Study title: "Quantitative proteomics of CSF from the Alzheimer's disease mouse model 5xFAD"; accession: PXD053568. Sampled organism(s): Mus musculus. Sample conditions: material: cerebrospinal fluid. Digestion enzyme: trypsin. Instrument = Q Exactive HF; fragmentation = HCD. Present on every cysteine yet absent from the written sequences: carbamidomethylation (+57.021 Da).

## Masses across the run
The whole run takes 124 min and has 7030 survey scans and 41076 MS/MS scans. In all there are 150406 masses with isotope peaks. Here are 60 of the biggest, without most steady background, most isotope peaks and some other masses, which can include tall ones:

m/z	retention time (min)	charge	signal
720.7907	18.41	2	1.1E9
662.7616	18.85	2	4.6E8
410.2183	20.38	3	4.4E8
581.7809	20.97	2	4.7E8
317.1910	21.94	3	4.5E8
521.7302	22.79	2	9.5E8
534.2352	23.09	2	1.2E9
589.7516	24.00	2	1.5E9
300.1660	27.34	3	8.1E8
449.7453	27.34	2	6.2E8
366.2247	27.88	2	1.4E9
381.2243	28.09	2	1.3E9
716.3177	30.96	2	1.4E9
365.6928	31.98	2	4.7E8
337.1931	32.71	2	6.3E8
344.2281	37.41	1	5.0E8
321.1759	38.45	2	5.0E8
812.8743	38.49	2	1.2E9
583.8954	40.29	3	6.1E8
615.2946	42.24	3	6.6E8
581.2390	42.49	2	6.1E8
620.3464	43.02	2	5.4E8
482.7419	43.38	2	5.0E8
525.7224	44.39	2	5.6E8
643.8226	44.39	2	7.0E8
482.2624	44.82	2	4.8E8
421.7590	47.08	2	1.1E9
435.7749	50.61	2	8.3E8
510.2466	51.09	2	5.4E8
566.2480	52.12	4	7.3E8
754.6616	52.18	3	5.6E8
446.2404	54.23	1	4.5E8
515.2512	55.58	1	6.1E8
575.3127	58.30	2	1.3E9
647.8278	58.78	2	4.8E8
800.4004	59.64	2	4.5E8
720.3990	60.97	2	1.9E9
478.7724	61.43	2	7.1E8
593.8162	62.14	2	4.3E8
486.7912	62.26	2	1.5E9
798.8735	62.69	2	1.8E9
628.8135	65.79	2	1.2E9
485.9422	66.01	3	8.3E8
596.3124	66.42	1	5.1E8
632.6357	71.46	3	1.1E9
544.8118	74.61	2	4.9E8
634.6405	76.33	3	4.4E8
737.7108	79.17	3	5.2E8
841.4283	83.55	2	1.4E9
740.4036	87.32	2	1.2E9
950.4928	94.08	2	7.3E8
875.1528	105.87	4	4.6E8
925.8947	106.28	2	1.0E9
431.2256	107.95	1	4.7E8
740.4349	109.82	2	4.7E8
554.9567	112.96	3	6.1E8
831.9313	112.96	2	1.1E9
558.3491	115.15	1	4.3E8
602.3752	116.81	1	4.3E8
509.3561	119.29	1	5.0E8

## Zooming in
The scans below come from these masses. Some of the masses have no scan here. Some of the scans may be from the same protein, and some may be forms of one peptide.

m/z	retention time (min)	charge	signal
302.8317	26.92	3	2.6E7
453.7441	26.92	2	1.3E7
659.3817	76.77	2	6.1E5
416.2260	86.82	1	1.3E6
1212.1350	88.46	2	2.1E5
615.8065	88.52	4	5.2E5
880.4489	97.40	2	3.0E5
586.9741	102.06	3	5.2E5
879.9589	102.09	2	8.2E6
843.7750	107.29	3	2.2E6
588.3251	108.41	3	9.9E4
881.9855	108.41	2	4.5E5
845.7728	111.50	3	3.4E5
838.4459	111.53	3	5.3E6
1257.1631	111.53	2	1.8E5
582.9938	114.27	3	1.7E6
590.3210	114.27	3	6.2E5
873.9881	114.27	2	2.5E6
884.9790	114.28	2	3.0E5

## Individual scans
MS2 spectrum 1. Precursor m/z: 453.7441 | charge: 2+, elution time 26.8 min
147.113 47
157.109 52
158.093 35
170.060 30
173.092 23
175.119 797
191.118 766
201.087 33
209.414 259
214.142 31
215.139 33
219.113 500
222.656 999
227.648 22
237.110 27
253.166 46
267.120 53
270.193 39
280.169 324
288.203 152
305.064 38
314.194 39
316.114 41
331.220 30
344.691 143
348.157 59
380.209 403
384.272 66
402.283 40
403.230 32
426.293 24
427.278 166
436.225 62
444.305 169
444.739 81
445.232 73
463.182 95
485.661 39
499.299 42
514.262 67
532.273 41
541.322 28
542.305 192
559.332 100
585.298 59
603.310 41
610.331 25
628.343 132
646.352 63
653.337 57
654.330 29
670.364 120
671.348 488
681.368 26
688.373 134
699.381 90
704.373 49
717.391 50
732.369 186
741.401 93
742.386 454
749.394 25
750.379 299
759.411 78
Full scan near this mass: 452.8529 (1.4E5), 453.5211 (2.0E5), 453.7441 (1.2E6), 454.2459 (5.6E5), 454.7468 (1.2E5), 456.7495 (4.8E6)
Ranked matches:
1. FAEDLRR, 0.99
Source protein: Complement C4-B (C4b, P01029) (or a close relative)
Fragment ions:
147.113 47 ?
157.109 52 y1-H2O
158.093 35 y1-NH3
170.060 30 ?
173.092 23 internal-AE-CO
175.119 797 y1
191.118 766 a2
201.087 33 internal-AE
209.414 259 ?
214.142 31 ?
215.139 33 ?
219.113 500 b2
222.656 999 ?
227.648 22 ?
237.110 27 ?
253.166 46 ?
267.120 53 ?
270.193 39 internal-LR
280.169 324 y4 2+
288.203 152 ?
305.064 38 ?
314.194 39 y2-NH3
316.114 41 internal-AED
331.220 30 y2
344.691 143 y5 2+
348.157 59 b3
380.209 403 y6 2+
384.272 66 ?
402.283 40 ?
403.230 32 ?
426.293 24 y3-H2O
427.278 166 y3-NH3
436.225 62 ?
444.305 169 y3
444.739 81 prec-H2O 2+
445.232 73 prec-NH3 2+
463.182 95 b4
485.661 39 ?
499.299 42 ?
514.262 67 internal-EDLR
532.273 41 ?
541.322 28 y4-H2O
542.305 192 y4-NH3
559.332 100 y4
585.298 59 ?
603.310 41 ?
610.331 25 ?
628.343 132 ?
646.352 63 ?
653.337 57 ?
654.330 29 ?
670.364 120 y5-H2O
671.348 488 y5-NH3
681.368 26 ?
688.373 134 y5
699.381 90 ?
704.373 49 a6
717.391 50 ?
732.369 186 b6
741.401 93 y6-H2O
742.386 454 y6-NH3
749.394 25 ?
750.379 299 ?
759.411 78 y6

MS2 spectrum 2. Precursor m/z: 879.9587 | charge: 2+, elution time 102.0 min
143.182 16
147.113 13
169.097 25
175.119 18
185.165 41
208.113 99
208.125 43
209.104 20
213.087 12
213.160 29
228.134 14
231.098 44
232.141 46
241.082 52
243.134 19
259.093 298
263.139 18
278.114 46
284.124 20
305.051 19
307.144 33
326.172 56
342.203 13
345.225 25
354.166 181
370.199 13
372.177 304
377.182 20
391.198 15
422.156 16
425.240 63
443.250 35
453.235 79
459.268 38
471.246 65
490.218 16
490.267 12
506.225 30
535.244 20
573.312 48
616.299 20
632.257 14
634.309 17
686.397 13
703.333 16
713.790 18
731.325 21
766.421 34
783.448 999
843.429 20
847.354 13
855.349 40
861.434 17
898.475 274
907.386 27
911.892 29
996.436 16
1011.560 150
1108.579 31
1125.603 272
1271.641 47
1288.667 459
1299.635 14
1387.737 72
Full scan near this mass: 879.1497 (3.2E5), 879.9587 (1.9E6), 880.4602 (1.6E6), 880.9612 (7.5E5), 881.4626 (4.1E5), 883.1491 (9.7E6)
Ranked matches:
1. EELVYNLDPLNNLGR, 0.99
Source protein: Complement C4-B (C4b, P01029)
Fragment ions:
143.182 16 ?
147.113 13 ?
169.097 25 ?
175.119 18 y1
185.165 41 internal-LV-CO
208.113 99 ?
208.125 43 ?
209.104 20 ?
213.087 12 internal-DP
213.160 29 internal-LV
228.134 14 internal-NL
231.098 44 a2
232.141 46 y2
241.082 52 b2-H2O
243.134 19 internal-EL
259.093 298 b2
263.139 18 internal-VY
278.114 46 internal-YN
284.124 20 ?
305.051 19 ?
307.144 33 ?
326.172 56 internal-LDP
342.203 13 internal-ELV
345.225 25 y3
354.166 181 b3-H2O
370.199 13 ?
372.177 304 b3
377.182 20 internal-VYN
391.198 15 internal-YNL
422.156 16 ?
425.240 63 ?
443.250 35 a4
453.235 79 b4-H2O
459.268 38 y4
471.246 65 b4
490.218 16 ?
490.267 12 internal-LVYN
506.225 30 internal-YNLD
535.244 20 ?
573.312 48 y5
616.299 20 b5-H2O
632.257 14 ?
634.309 17 b5
686.397 13 y6
703.333 16 ?
713.790 18 ?
731.325 21 b6-NH3
766.421 34 y7-NH3
783.448 999 y7
843.429 20 b7-H2O
847.354 13 ?
855.349 40 ?
861.434 17 b7
898.475 274 y8
907.386 27 ?
911.892 29 ?
996.436 16 ?
1011.560 150 y9
1108.579 31 y10-NH3
1125.603 272 y10
1271.641 47 y11-NH3
1288.667 459 y11
1299.635 14 ?
1387.737 72 y12

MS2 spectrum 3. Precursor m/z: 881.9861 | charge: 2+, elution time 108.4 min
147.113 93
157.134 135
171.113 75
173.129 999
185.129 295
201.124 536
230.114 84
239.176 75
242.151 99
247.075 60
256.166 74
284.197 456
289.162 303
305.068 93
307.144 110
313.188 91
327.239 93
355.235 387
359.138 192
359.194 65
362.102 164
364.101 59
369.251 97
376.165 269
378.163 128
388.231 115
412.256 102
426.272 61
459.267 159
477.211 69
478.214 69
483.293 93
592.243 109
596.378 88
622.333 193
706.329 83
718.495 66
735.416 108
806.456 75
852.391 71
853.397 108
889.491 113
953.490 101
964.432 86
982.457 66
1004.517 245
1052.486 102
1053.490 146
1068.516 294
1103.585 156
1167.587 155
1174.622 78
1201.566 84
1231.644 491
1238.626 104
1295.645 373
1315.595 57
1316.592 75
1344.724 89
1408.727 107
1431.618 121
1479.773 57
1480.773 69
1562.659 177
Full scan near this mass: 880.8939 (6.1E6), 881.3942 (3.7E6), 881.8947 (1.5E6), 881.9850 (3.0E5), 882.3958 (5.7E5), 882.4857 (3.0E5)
Ranked matches:
1. ALVALGAVDM(+15.99)ALYAVGGR, 0.99
Source protein: Complement C4-B (C4b, P01029)
Fragment ions:
147.113 93 ?
157.134 135 a2
171.113 75 ?
173.129 999 ?
185.129 295 b2
201.124 536 ?
230.114 84 ?
239.176 75 ?
242.151 99 internal-ALG
247.075 60 ?
256.166 74 ?
284.197 456 b3
289.162 303 y3
305.068 93 ?
307.144 110 ?
313.188 91 internal-ALGA
327.239 93 a4
355.235 387 b4
359.138 192 ?
359.194 65 ?
362.102 164 ?
364.101 59 ?
369.251 97 ?
376.165 269 ?
378.163 128 ?
388.231 115 y4
412.256 102 ?
426.272 61 ?
459.267 159 y5
477.211 69 ?
478.214 69 ?
483.293 93 ?
592.243 109 ?
596.378 88 b7
622.333 193 y6
706.329 83 ?
718.495 66 ?
735.416 108 y7
806.456 75 y8
852.391 71 ?
853.397 108 ?
889.491 113 y9-CH4SO
953.490 101 y9
964.432 86 ?
982.457 66 ?
1004.517 245 y10-CH4SO
1052.486 102 ?
1053.490 146 ?
1068.516 294 y10
1103.585 156 y11-CH4SO
1167.587 155 y11
1174.622 78 y12-CH4SO
1201.566 84 ?
1231.644 491 y13-CH4SO
1238.626 104 y12
1295.645 373 y13
1315.595 57 ?
1316.592 75 ?
1344.724 89 y14-CH4SO
1408.727 107 y14
1431.618 121 ?
1479.773 57 y15
1480.773 69 y15 M+1
1562.659 177 ?

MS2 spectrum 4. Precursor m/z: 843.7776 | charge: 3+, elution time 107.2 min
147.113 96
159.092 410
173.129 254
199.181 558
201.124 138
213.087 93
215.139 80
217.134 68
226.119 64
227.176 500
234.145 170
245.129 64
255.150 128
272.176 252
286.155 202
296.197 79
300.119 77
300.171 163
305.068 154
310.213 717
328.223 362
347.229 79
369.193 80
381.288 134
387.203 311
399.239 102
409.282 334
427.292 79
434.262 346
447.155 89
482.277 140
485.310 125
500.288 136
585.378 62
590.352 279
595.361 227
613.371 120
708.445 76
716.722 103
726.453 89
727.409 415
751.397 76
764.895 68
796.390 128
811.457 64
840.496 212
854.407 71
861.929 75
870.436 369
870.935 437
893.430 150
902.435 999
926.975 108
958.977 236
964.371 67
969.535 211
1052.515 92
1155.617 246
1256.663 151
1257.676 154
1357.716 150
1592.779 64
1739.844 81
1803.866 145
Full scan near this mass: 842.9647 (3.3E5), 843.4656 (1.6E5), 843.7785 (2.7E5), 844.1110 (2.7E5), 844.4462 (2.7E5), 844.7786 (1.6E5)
Ranked matches:
1. LLTVWLPDSM(+15.99)TTWEIHGVSLSK, 0.99
Source protein: Complement C4-B (C4b, P01029)
Fragment ions:
147.113 96 y1
159.092 410 Imm-W
173.129 254 internal-TV-CO
199.181 558 a2
201.124 138 internal-TV
213.087 93 internal-PD
215.139 80 internal-LT
217.134 68 ?
226.119 64 ?
227.176 500 b2
234.145 170 y2
245.129 64 ?
255.150 128 ?
272.176 252 internal-WL-CO
286.155 202 internal-VW
296.197 79 ?
300.119 77 internal-PDS
300.171 163 internal-WL
305.068 154 ?
310.213 717 b3-H2O
328.223 362 b3
347.229 79 y3
369.193 80 internal-TVW-H2O
381.288 134 ?
387.203 311 internal-TVW
399.239 102 internal-VWL
409.282 334 b4-H2O
427.292 79 b4
434.262 346 y4
447.155 89 internal-PDSM(+15.99)
482.277 140 ?
485.310 125 ?
500.288 136 internal-LTVW
585.378 62 a5
590.352 279 y6
595.361 227 b5-H2O
613.371 120 b5
708.445 76 b6-H2O
716.722 103 ?
726.453 89 b6
727.409 415 y7
751.397 76 ?
764.895 68 ?
796.390 128 y14 2+
811.457 64 ?
840.496 212 y8
854.407 71 ?
861.929 75 ?
870.436 369 y16-CH4SO 2+
870.935 437 y16-CH4SO 2+ M+1
893.430 150 y16-H2O 2+
902.435 999 y16 2+
926.975 108 y17-CH4SO 2+
958.977 236 y17 2+
964.371 67 ?
969.535 211 y9
1052.515 92 ?
1155.617 246 y10
1256.663 151 y11
1257.676 154 y11 M+1
1357.716 150 y12
1592.779 64 ?
1739.844 81 ?
1803.866 145 y16

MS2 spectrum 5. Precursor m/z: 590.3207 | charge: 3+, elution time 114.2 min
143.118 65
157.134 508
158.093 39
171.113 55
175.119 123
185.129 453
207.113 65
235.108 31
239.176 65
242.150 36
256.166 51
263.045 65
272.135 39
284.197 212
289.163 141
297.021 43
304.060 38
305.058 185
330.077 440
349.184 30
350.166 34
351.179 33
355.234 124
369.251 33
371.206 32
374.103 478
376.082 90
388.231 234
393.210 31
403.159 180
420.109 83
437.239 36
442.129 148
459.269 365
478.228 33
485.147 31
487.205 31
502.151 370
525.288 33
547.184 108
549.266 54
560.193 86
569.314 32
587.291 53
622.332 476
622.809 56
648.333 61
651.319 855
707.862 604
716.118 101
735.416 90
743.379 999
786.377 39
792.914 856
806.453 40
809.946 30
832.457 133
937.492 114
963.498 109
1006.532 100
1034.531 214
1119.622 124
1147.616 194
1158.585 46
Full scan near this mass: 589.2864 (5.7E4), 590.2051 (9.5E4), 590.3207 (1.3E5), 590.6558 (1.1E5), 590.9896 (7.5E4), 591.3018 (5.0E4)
Relative to scan 3, the neutral mass is about 5.98 Da heavier. Shared peaks include scan 3's b3, b4, y3, y4, y5, y6, y7 and y8.
Ranked matches:
1. ALVALGAVDMALYAVGGR plus a sodium ion in place of a proton (+21.982 Da), site not determined, 0.90
Source protein: Complement C4-B (C4b, P01029)
Fragment ions:
143.118 65 internal-VA-CO
157.134 508 a2
158.093 39 y1-NH3
171.113 55 internal-VA
175.119 123 y1
185.129 453 b2
207.113 65 internal-YA-CO
235.108 31 internal-YA
239.176 65 ?
242.150 36 internal-ALG
256.166 51 ?
263.045 65 ?
272.135 39 y3-NH3
284.197 212 b3
289.163 141 y3
297.021 43 ?
304.060 38 ?
305.058 185 ?
330.077 440 ?
349.184 30 ?
350.166 34 ?
351.179 33 ?
355.234 124 b4
369.251 33 ?
371.206 32 y4-NH3
374.103 478 ?
376.082 90 ?
388.231 234 y4
393.210 31 ?
403.159 180 ?
420.109 83 ?
437.239 36 ?
442.129 148 ?
459.269 365 y5
478.228 33 ?
485.147 31 ?
487.205 31 ?
502.151 370 ?
525.288 33 ?
547.184 108 ?
549.266 54 ?
560.193 86 ?
569.314 32 ?
587.291 53 y11 2+
622.332 476 y6
622.809 56 y12 2+
648.333 61 ?
651.319 855 y13 2+
707.862 604 y14 2+
716.118 101 ?
735.416 90 y7
743.379 999 y15 2+
786.377 39 ?
792.914 856 y16 2+
806.453 40 y8
809.946 30 ?
832.457 133 b9
937.492 114 y9
963.498 109 b10
1006.532 100 a11
1034.531 214 b11
1119.622 124 a12
1147.616 194 b12
1158.585 46 ?

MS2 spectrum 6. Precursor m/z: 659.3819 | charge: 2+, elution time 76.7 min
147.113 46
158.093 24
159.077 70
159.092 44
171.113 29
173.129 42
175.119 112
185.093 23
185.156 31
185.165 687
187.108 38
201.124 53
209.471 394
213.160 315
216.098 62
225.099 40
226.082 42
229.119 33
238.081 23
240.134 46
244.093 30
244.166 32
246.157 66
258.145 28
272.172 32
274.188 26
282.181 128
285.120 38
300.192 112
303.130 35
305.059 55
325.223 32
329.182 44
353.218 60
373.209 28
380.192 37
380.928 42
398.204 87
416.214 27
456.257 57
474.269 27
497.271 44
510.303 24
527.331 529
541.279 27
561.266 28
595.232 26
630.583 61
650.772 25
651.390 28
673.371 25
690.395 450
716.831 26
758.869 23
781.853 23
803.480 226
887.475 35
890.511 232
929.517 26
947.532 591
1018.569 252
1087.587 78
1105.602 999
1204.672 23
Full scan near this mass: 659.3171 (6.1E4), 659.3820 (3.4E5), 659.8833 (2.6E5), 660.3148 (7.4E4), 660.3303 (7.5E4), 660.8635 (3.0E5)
Ranked matches:
1. LVSAGSLYPAIAR, 0.99
Source protein: Complement C4-B (C4b, P01029)
Fragment ions:
147.113 46 ?
158.093 24 y1-NH3
159.077 70 internal-SA
159.092 44 ?
171.113 29 ?
173.129 42 internal-SL-CO
175.119 112 y1
185.093 23 ?
185.156 31 ?
185.165 687 a2
187.108 38 internal-VS
201.124 53 internal-SL
209.471 394 ?
213.160 315 b2
216.098 62 internal-SAG
225.099 40 ?
226.082 42 ?
229.119 33 ?
238.081 23 ?
240.134 46 internal-VSA-H2O
244.093 30 ?
244.166 32 ?
246.157 66 y2
258.145 28 internal-VSA
272.172 32 ?
274.188 26 ?
282.181 128 b3-H2O
285.120 38 ?
300.192 112 b3
303.130 35 internal-SAGS
305.059 55 ?
325.223 32 ?
329.182 44 internal-AGSL
353.218 60 b4-H2O
373.209 28 ?
380.192 37 ?
380.928 42 ?
398.204 87 ?
416.214 27 ?
456.257 57 ?
474.269 27 y9 2+
497.271 44 b6-H2O
510.303 24 y5-NH3
527.331 529 y5
541.279 27 ?
561.266 28 ?
595.232 26 ?
630.583 61 ?
650.772 25 ?
651.390 28 ?
673.371 25 y6-NH3
690.395 450 y6
716.831 26 ?
758.869 23 ?
781.853 23 ?
803.480 226 y7
887.475 35 ?
890.511 232 y8
929.517 26 y9-H2O
947.532 591 y9
1018.569 252 y10
1087.587 78 y11-H2O
1105.602 999 y11
1204.672 23 y12

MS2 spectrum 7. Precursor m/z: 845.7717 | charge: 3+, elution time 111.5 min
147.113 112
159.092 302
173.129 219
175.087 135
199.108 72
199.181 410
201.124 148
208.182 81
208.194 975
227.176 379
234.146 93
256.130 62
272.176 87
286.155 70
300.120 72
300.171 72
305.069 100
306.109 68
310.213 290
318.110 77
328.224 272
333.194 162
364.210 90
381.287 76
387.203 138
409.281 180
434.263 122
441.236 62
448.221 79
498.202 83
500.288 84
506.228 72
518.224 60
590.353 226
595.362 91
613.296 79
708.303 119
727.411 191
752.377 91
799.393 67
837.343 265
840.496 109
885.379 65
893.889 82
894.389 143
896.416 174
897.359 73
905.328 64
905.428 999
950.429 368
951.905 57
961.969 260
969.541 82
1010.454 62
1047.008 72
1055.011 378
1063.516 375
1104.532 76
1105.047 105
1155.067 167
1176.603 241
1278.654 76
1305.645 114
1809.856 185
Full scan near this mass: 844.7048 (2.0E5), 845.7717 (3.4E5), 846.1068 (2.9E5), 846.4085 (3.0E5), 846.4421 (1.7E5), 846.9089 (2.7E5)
Against scan 4, this peptide measures about 5.98 Da heavier. Shared peaks include scan 4's b2, b3, y1, y2, y4, y6, y7 and y8. Moved by the same mass, divided by the ion's charge: scan 4's y14 2+ to 799.39, y16 to 1809.86, y16 2+ to 905.43, y17 2+ to 961.97.
Ranked matches:
1. LLTVWLPDSMTTWEIHGVSLSK + a sodium ion in place of a proton (+21.982 Da) (site open), 0.90
Source protein: Complement C4-B (C4b, P01029)
Fragment ions:
147.113 112 y1
159.092 302 Imm-W
173.129 219 internal-TV-CO
175.087 135 ?
199.108 72 ?
199.181 410 a2
201.124 148 internal-TV
208.182 81 ?
208.194 975 ?
227.176 379 b2
234.146 93 y2
256.130 62 ?
272.176 87 internal-WL-CO
286.155 70 internal-VW
300.120 72 internal-PDS
300.171 72 internal-WL
305.069 100 ?
306.109 68 ?
310.213 290 b3-H2O
318.110 77 ?
328.224 272 b3
333.194 162 ?
364.210 90 y7 2+
381.287 76 ?
387.203 138 internal-TVW
409.281 180 b4-H2O
434.263 122 y4
441.236 62 ?
448.221 79 ?
498.202 83 ?
500.288 84 internal-LTVW
506.228 72 ?
518.224 60 ?
590.353 226 y6
595.362 91 b5-H2O
613.296 79 ?
708.303 119 ?
727.411 191 y7
752.377 91 ?
799.393 67 y14 2+
837.343 265 ?
840.496 109 y8
885.379 65 ?
893.889 82 ?
894.389 143 ?
896.416 174 y16-H2O 2+
897.359 73 ?
905.328 64 ?
905.428 999 y16 2+
950.429 368 ?
951.905 57 ?
961.969 260 y17 2+
969.541 82 ?
1010.454 62 ?
1047.008 72 ?
1055.011 378 y18 2+
1063.516 375 ?
1104.532 76 ?
1105.047 105 ?
1155.067 167 y20 2+
1176.603 241 ?
1278.654 76 y11
1305.645 114 ?
1809.856 185 y16

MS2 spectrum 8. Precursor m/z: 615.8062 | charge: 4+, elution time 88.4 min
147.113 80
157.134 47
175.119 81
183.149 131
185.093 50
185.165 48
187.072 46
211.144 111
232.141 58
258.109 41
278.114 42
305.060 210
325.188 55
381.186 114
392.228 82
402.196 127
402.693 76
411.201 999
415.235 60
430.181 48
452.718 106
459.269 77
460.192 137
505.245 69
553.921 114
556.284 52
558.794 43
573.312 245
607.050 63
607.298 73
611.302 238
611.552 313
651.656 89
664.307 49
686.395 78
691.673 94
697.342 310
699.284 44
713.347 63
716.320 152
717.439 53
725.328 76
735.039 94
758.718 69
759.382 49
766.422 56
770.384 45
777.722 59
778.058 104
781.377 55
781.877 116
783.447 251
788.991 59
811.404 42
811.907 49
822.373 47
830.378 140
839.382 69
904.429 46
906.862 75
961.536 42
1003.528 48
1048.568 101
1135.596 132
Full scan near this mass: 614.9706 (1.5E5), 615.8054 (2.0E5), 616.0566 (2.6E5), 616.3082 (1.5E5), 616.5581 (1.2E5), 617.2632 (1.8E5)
Ranked matches: none found

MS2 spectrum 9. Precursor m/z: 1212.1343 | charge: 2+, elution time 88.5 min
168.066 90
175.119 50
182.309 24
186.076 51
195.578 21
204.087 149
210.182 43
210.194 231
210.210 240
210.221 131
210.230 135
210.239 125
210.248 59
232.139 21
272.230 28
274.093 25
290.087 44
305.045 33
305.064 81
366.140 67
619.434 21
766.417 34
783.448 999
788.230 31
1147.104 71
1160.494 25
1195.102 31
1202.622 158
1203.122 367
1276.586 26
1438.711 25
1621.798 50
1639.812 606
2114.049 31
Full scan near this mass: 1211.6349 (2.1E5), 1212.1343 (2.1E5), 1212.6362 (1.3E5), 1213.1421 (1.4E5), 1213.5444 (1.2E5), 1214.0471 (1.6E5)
Ranked matches:
1. EGAIHREELVYNLDPLNNLGR isolated at M+1, 0.60
2. something else, 0.40
Source protein: Complement C4-B (C4b, P01029), if the peptide is right
Fragment ions:
168.066 90 ?
175.119 50 y1
182.309 24 ?
186.076 51 ?
195.578 21 ?
204.087 149 ?
210.182 43 ?
210.194 231 ?
210.210 240 ?
210.221 131 ?
210.230 135 ?
210.239 125 ?
210.248 59 ?
232.139 21 y2
272.230 28 ?
274.093 25 ?
290.087 44 ?
305.045 33 ?
305.064 81 ?
366.140 67 ?
619.434 21 ?
766.417 34 y7-NH3
783.448 999 y7
788.230 31 ?
1147.104 71 y20 2+
1160.494 25 ?
1195.102 31 ?
1202.622 158 prec-H2O 2+
1203.122 367 prec-NH3 2+
1276.586 26 ?
1438.711 25 ?
1621.798 50 b14-H2O
1639.812 606 b14
2114.049 31 ?

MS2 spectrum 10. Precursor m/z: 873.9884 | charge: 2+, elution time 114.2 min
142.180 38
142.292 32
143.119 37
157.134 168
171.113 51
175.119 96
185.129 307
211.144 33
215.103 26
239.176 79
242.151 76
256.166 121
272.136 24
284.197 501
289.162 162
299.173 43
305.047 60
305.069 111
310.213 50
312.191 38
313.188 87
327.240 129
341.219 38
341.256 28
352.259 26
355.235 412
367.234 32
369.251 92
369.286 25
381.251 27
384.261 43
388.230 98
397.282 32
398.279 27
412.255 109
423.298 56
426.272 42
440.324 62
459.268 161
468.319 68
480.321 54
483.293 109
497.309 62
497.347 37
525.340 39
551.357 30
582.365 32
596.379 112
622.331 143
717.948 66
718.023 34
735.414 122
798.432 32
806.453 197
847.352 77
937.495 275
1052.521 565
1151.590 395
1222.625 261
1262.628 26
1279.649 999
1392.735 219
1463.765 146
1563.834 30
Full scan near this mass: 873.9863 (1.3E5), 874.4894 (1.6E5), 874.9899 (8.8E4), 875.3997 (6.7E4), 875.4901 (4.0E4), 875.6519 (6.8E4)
Compared with scan 3, the neutral mass is about 16.00 Da lighter. Shared peaks include that scan's b4, b7, y3, y4, y5, y6, y7 and y8. Moved by the same mass: scan 3's y9 to 937.50, y10 to 1052.52, y11 to 1151.59, y12 to 1222.63, y13 to 1279.65.
Ranked matches:
1. ALVALGAVDMALYAVGGR, 0.99
Source protein: Complement C4-B (C4b, P01029)
Fragment ions:
142.180 38 ?
142.292 32 ?
143.119 37 internal-VA-CO
157.134 168 a2
171.113 51 internal-VA
175.119 96 y1
185.129 307 b2
211.144 33 ?
215.103 26 internal-VD
239.176 79 ?
242.151 76 internal-ALG
256.166 121 ?
272.136 24 y3-NH3
284.197 501 b3
289.162 162 y3
299.173 43 ?
305.047 60 ?
305.069 111 ?
310.213 50 ?
312.191 38 ?
313.188 87 internal-ALGA
327.240 129 a4
341.219 38 internal-VALG
341.256 28 ?
352.259 26 ?
355.235 412 b4
367.234 32 ?
369.251 92 ?
369.286 25 ?
381.251 27 ?
384.261 43 ?
388.230 98 y4
397.282 32 internal-LVAL
398.279 27 ?
412.255 109 ?
423.298 56 ?
426.272 42 ?
440.324 62 a5
459.268 161 y5
468.319 68 b5
480.321 54 ?
483.293 109 ?
497.309 62 ?
497.347 37 a6
525.340 39 b6
551.357 30 ?
582.365 32 ?
596.379 112 b7
622.331 143 y6
717.948 66 ?
718.023 34 ?
735.414 122 y7
798.432 32 ?
806.453 197 y8
847.352 77 ?
937.495 275 y9
1052.521 565 y10
1151.590 395 y11
1222.625 261 y12
1262.628 26 y13-NH3
1279.649 999 y13
1392.735 219 y14
1463.765 146 y15
1563.834 30 ?

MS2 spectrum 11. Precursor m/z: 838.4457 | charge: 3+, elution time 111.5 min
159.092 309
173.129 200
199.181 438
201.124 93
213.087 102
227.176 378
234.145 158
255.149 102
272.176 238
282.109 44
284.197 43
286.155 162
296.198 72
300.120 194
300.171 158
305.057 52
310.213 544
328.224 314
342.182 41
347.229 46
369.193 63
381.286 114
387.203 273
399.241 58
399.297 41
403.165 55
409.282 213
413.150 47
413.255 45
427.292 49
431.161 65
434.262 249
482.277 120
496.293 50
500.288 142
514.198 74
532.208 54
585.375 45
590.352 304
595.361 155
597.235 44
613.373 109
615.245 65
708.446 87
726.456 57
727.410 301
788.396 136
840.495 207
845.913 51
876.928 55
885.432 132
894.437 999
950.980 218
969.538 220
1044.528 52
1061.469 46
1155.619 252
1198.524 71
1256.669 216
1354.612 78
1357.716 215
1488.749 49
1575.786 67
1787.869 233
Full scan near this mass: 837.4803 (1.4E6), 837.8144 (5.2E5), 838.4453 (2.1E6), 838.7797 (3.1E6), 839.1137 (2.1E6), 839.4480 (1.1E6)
Relative to scan 4, this peptide measures about 16.00 Da lighter. Shared peaks include that scan's y4, y6, y7, y8, y9, y10, y11 and y12. Shifted by that mass, divided by the ion's charge: scan 4's y14 2+ to 788.40, y16 to 1787.87, y16 2+ to 894.44, y17 2+ to 950.98.
Ranked matches:
1. LLTVWLPDSMTTWEIHGVSLSK, 0.99
Source protein: Complement C4-B (C4b, P01029)
Fragment ions:
159.092 309 Imm-W
173.129 200 internal-TV-CO
199.181 438 a2
201.124 93 internal-TV
213.087 102 internal-PD
227.176 378 b2
234.145 158 y2
255.149 102 ?
272.176 238 internal-WL-CO
282.109 44 internal-PDS-H2O
284.197 43 ?
286.155 162 internal-VW
296.198 72 ?
300.120 194 internal-PDS
300.171 158 internal-WL
305.057 52 ?
310.213 544 b3-H2O
328.224 314 b3
342.182 41 ?
347.229 46 y3
369.193 63 internal-TVW-H2O
381.286 114 ?
387.203 273 internal-TVW
399.241 58 internal-VWL
399.297 41 a4
403.165 55 ?
409.282 213 b4-H2O
413.150 47 ?
413.255 45 ?
427.292 49 b4
431.161 65 internal-PDSM
434.262 249 y4
482.277 120 ?
496.293 50 internal-VWLP
500.288 142 internal-LTVW
514.198 74 ?
532.208 54 internal-PDSMT
585.375 45 a5
590.352 304 y6
595.361 155 b5-H2O
597.235 44 ?
613.373 109 b5
615.245 65 ?
708.446 87 b6-H2O
726.456 57 b6
727.410 301 y7
788.396 136 y14 2+
840.495 207 y8
845.913 51 y15 2+
876.928 55 ?
885.432 132 y16-H2O 2+
894.437 999 y16 2+
950.980 218 y17 2+
969.538 220 y9
1044.528 52 ?
1061.469 46 ?
1155.619 252 y10
1198.524 71 ?
1256.669 216 y11
1354.612 78 ?
1357.716 215 y12
1488.749 49 y13
1575.786 67 y14
1787.869 233 y16

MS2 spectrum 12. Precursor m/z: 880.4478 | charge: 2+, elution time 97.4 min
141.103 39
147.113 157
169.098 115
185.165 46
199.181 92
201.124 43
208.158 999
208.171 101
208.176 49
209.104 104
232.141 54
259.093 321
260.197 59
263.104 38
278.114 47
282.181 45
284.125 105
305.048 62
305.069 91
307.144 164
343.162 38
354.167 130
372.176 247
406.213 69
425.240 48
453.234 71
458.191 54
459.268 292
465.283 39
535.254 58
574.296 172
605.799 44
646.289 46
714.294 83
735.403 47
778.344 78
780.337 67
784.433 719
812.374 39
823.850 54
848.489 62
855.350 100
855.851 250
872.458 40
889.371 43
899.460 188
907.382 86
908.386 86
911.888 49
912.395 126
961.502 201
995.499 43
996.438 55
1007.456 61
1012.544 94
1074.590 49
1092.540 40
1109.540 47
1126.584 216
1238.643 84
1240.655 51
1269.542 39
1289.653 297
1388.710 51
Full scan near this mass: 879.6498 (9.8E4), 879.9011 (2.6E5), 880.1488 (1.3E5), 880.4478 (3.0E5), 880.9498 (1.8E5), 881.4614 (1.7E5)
Relative to scan 2, this peptide measures about 0.98 Da heavier. Recurring here: scan 2's b2, b3, y2 and y4. Moved by the same mass: that scan's y5 to 574.30, y7 to 784.43, y8 to 899.46, y9 to 1012.54, y10 to 1126.58.
Ranked matches:
1. EELVYNLDPLN(+0.98)NLGR, 0.98
Source protein: Complement C4-B (C4b, P01029)
Fragment ions:
141.103 39 ?
147.113 157 ?
169.098 115 ?
185.165 46 ?
199.181 92 ?
201.124 43 ?
208.158 999 ?
208.171 101 ?
208.176 49 ?
209.104 104 ?
232.141 54 y2
259.093 321 b2
260.197 59 ?
263.104 38 ?
278.114 47 ?
282.181 45 ?
284.125 105 ?
305.048 62 ?
305.069 91 ?
307.144 164 ?
343.162 38 internal-NLD
354.167 130 b3-H2O
372.176 247 b3
406.213 69 ?
425.240 48 ?
453.234 71 b4-H2O
458.191 54 ?
459.268 292 y4
465.283 39 ?
535.254 58 ?
574.296 172 y5
605.799 44 ?
646.289 46 ?
714.294 83 ?
735.403 47 ?
778.344 78 ?
780.337 67 ?
784.433 719 y7
812.374 39 ?
823.850 54 ?
848.489 62 ?
855.350 100 ?
855.851 250 ?
872.458 40 ?
889.371 43 ?
899.460 188 y8
907.382 86 ?
908.386 86 ?
911.888 49 ?
912.395 126 ?
961.502 201 ?
995.499 43 ?
996.438 55 ?
1007.456 61 ?
1012.544 94 y9
1074.590 49 ?
1092.540 40 ?
1109.540 47 ?
1126.584 216 y10
1238.643 84 ?
1240.655 51 ?
1269.542 39 ?
1289.653 297 y11
1388.710 51 y12

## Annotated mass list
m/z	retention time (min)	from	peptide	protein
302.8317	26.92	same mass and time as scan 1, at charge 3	FAEDLRR	C4b (or a close relative)
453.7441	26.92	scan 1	FAEDLRR	C4b (or a close relative)
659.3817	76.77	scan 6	LVSAGSLYPAIAR	C4b
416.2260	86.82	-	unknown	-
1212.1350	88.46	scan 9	EGAIHREELVYNLDPLNNLGR isolated at M+1 (uncertain)	C4b, if the peptide is right
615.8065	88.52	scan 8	unknown	-
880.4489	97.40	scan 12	EELVYNLDPLN(+0.98)NLGR	C4b
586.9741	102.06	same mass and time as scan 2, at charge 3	EELVYNLDPLNNLGR	C4b
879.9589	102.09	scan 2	EELVYNLDPLNNLGR	C4b
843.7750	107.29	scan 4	LLTVWLPDSM(+15.99)TTWEIHGVSLSK	C4b
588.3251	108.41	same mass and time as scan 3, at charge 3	ALVALGAVDM(+15.99)ALYAVGGR	C4b
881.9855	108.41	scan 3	ALVALGAVDM(+15.99)ALYAVGGR	C4b
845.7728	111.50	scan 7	LLTVWLPDSMTTWEIHGVSLSK with a sodium ion in place of a proton (+21.982 Da) (unlocalised)	C4b
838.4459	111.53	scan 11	LLTVWLPDSMTTWEIHGVSLSK	C4b
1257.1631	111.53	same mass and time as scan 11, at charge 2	LLTVWLPDSMTTWEIHGVSLSK	C4b
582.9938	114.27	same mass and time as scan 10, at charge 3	ALVALGAVDMALYAVGGR	C4b
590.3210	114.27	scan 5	ALVALGAVDMALYAVGGR with a sodium ion in place of a proton (+21.982 Da); the site is not settled	C4b
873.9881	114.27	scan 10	ALVALGAVDMALYAVGGR	C4b
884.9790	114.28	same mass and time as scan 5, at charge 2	ALVALGAVDMALYAVGGR with a sodium ion in place of a proton (+21.982 Da); the site is not settled	C4b

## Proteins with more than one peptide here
- Scans 1, 2, 3, 4, 5, 6, 7, 10, 11 and 12: 5 peptides of Complement C4-B (C4b, P01029). These scans cover residues 444-456, 595-612, 736-742, 792-813 and 938-952 of its 1738 residues. 1 of the peptides could also come from a close relative. Scan 9 may belong here too.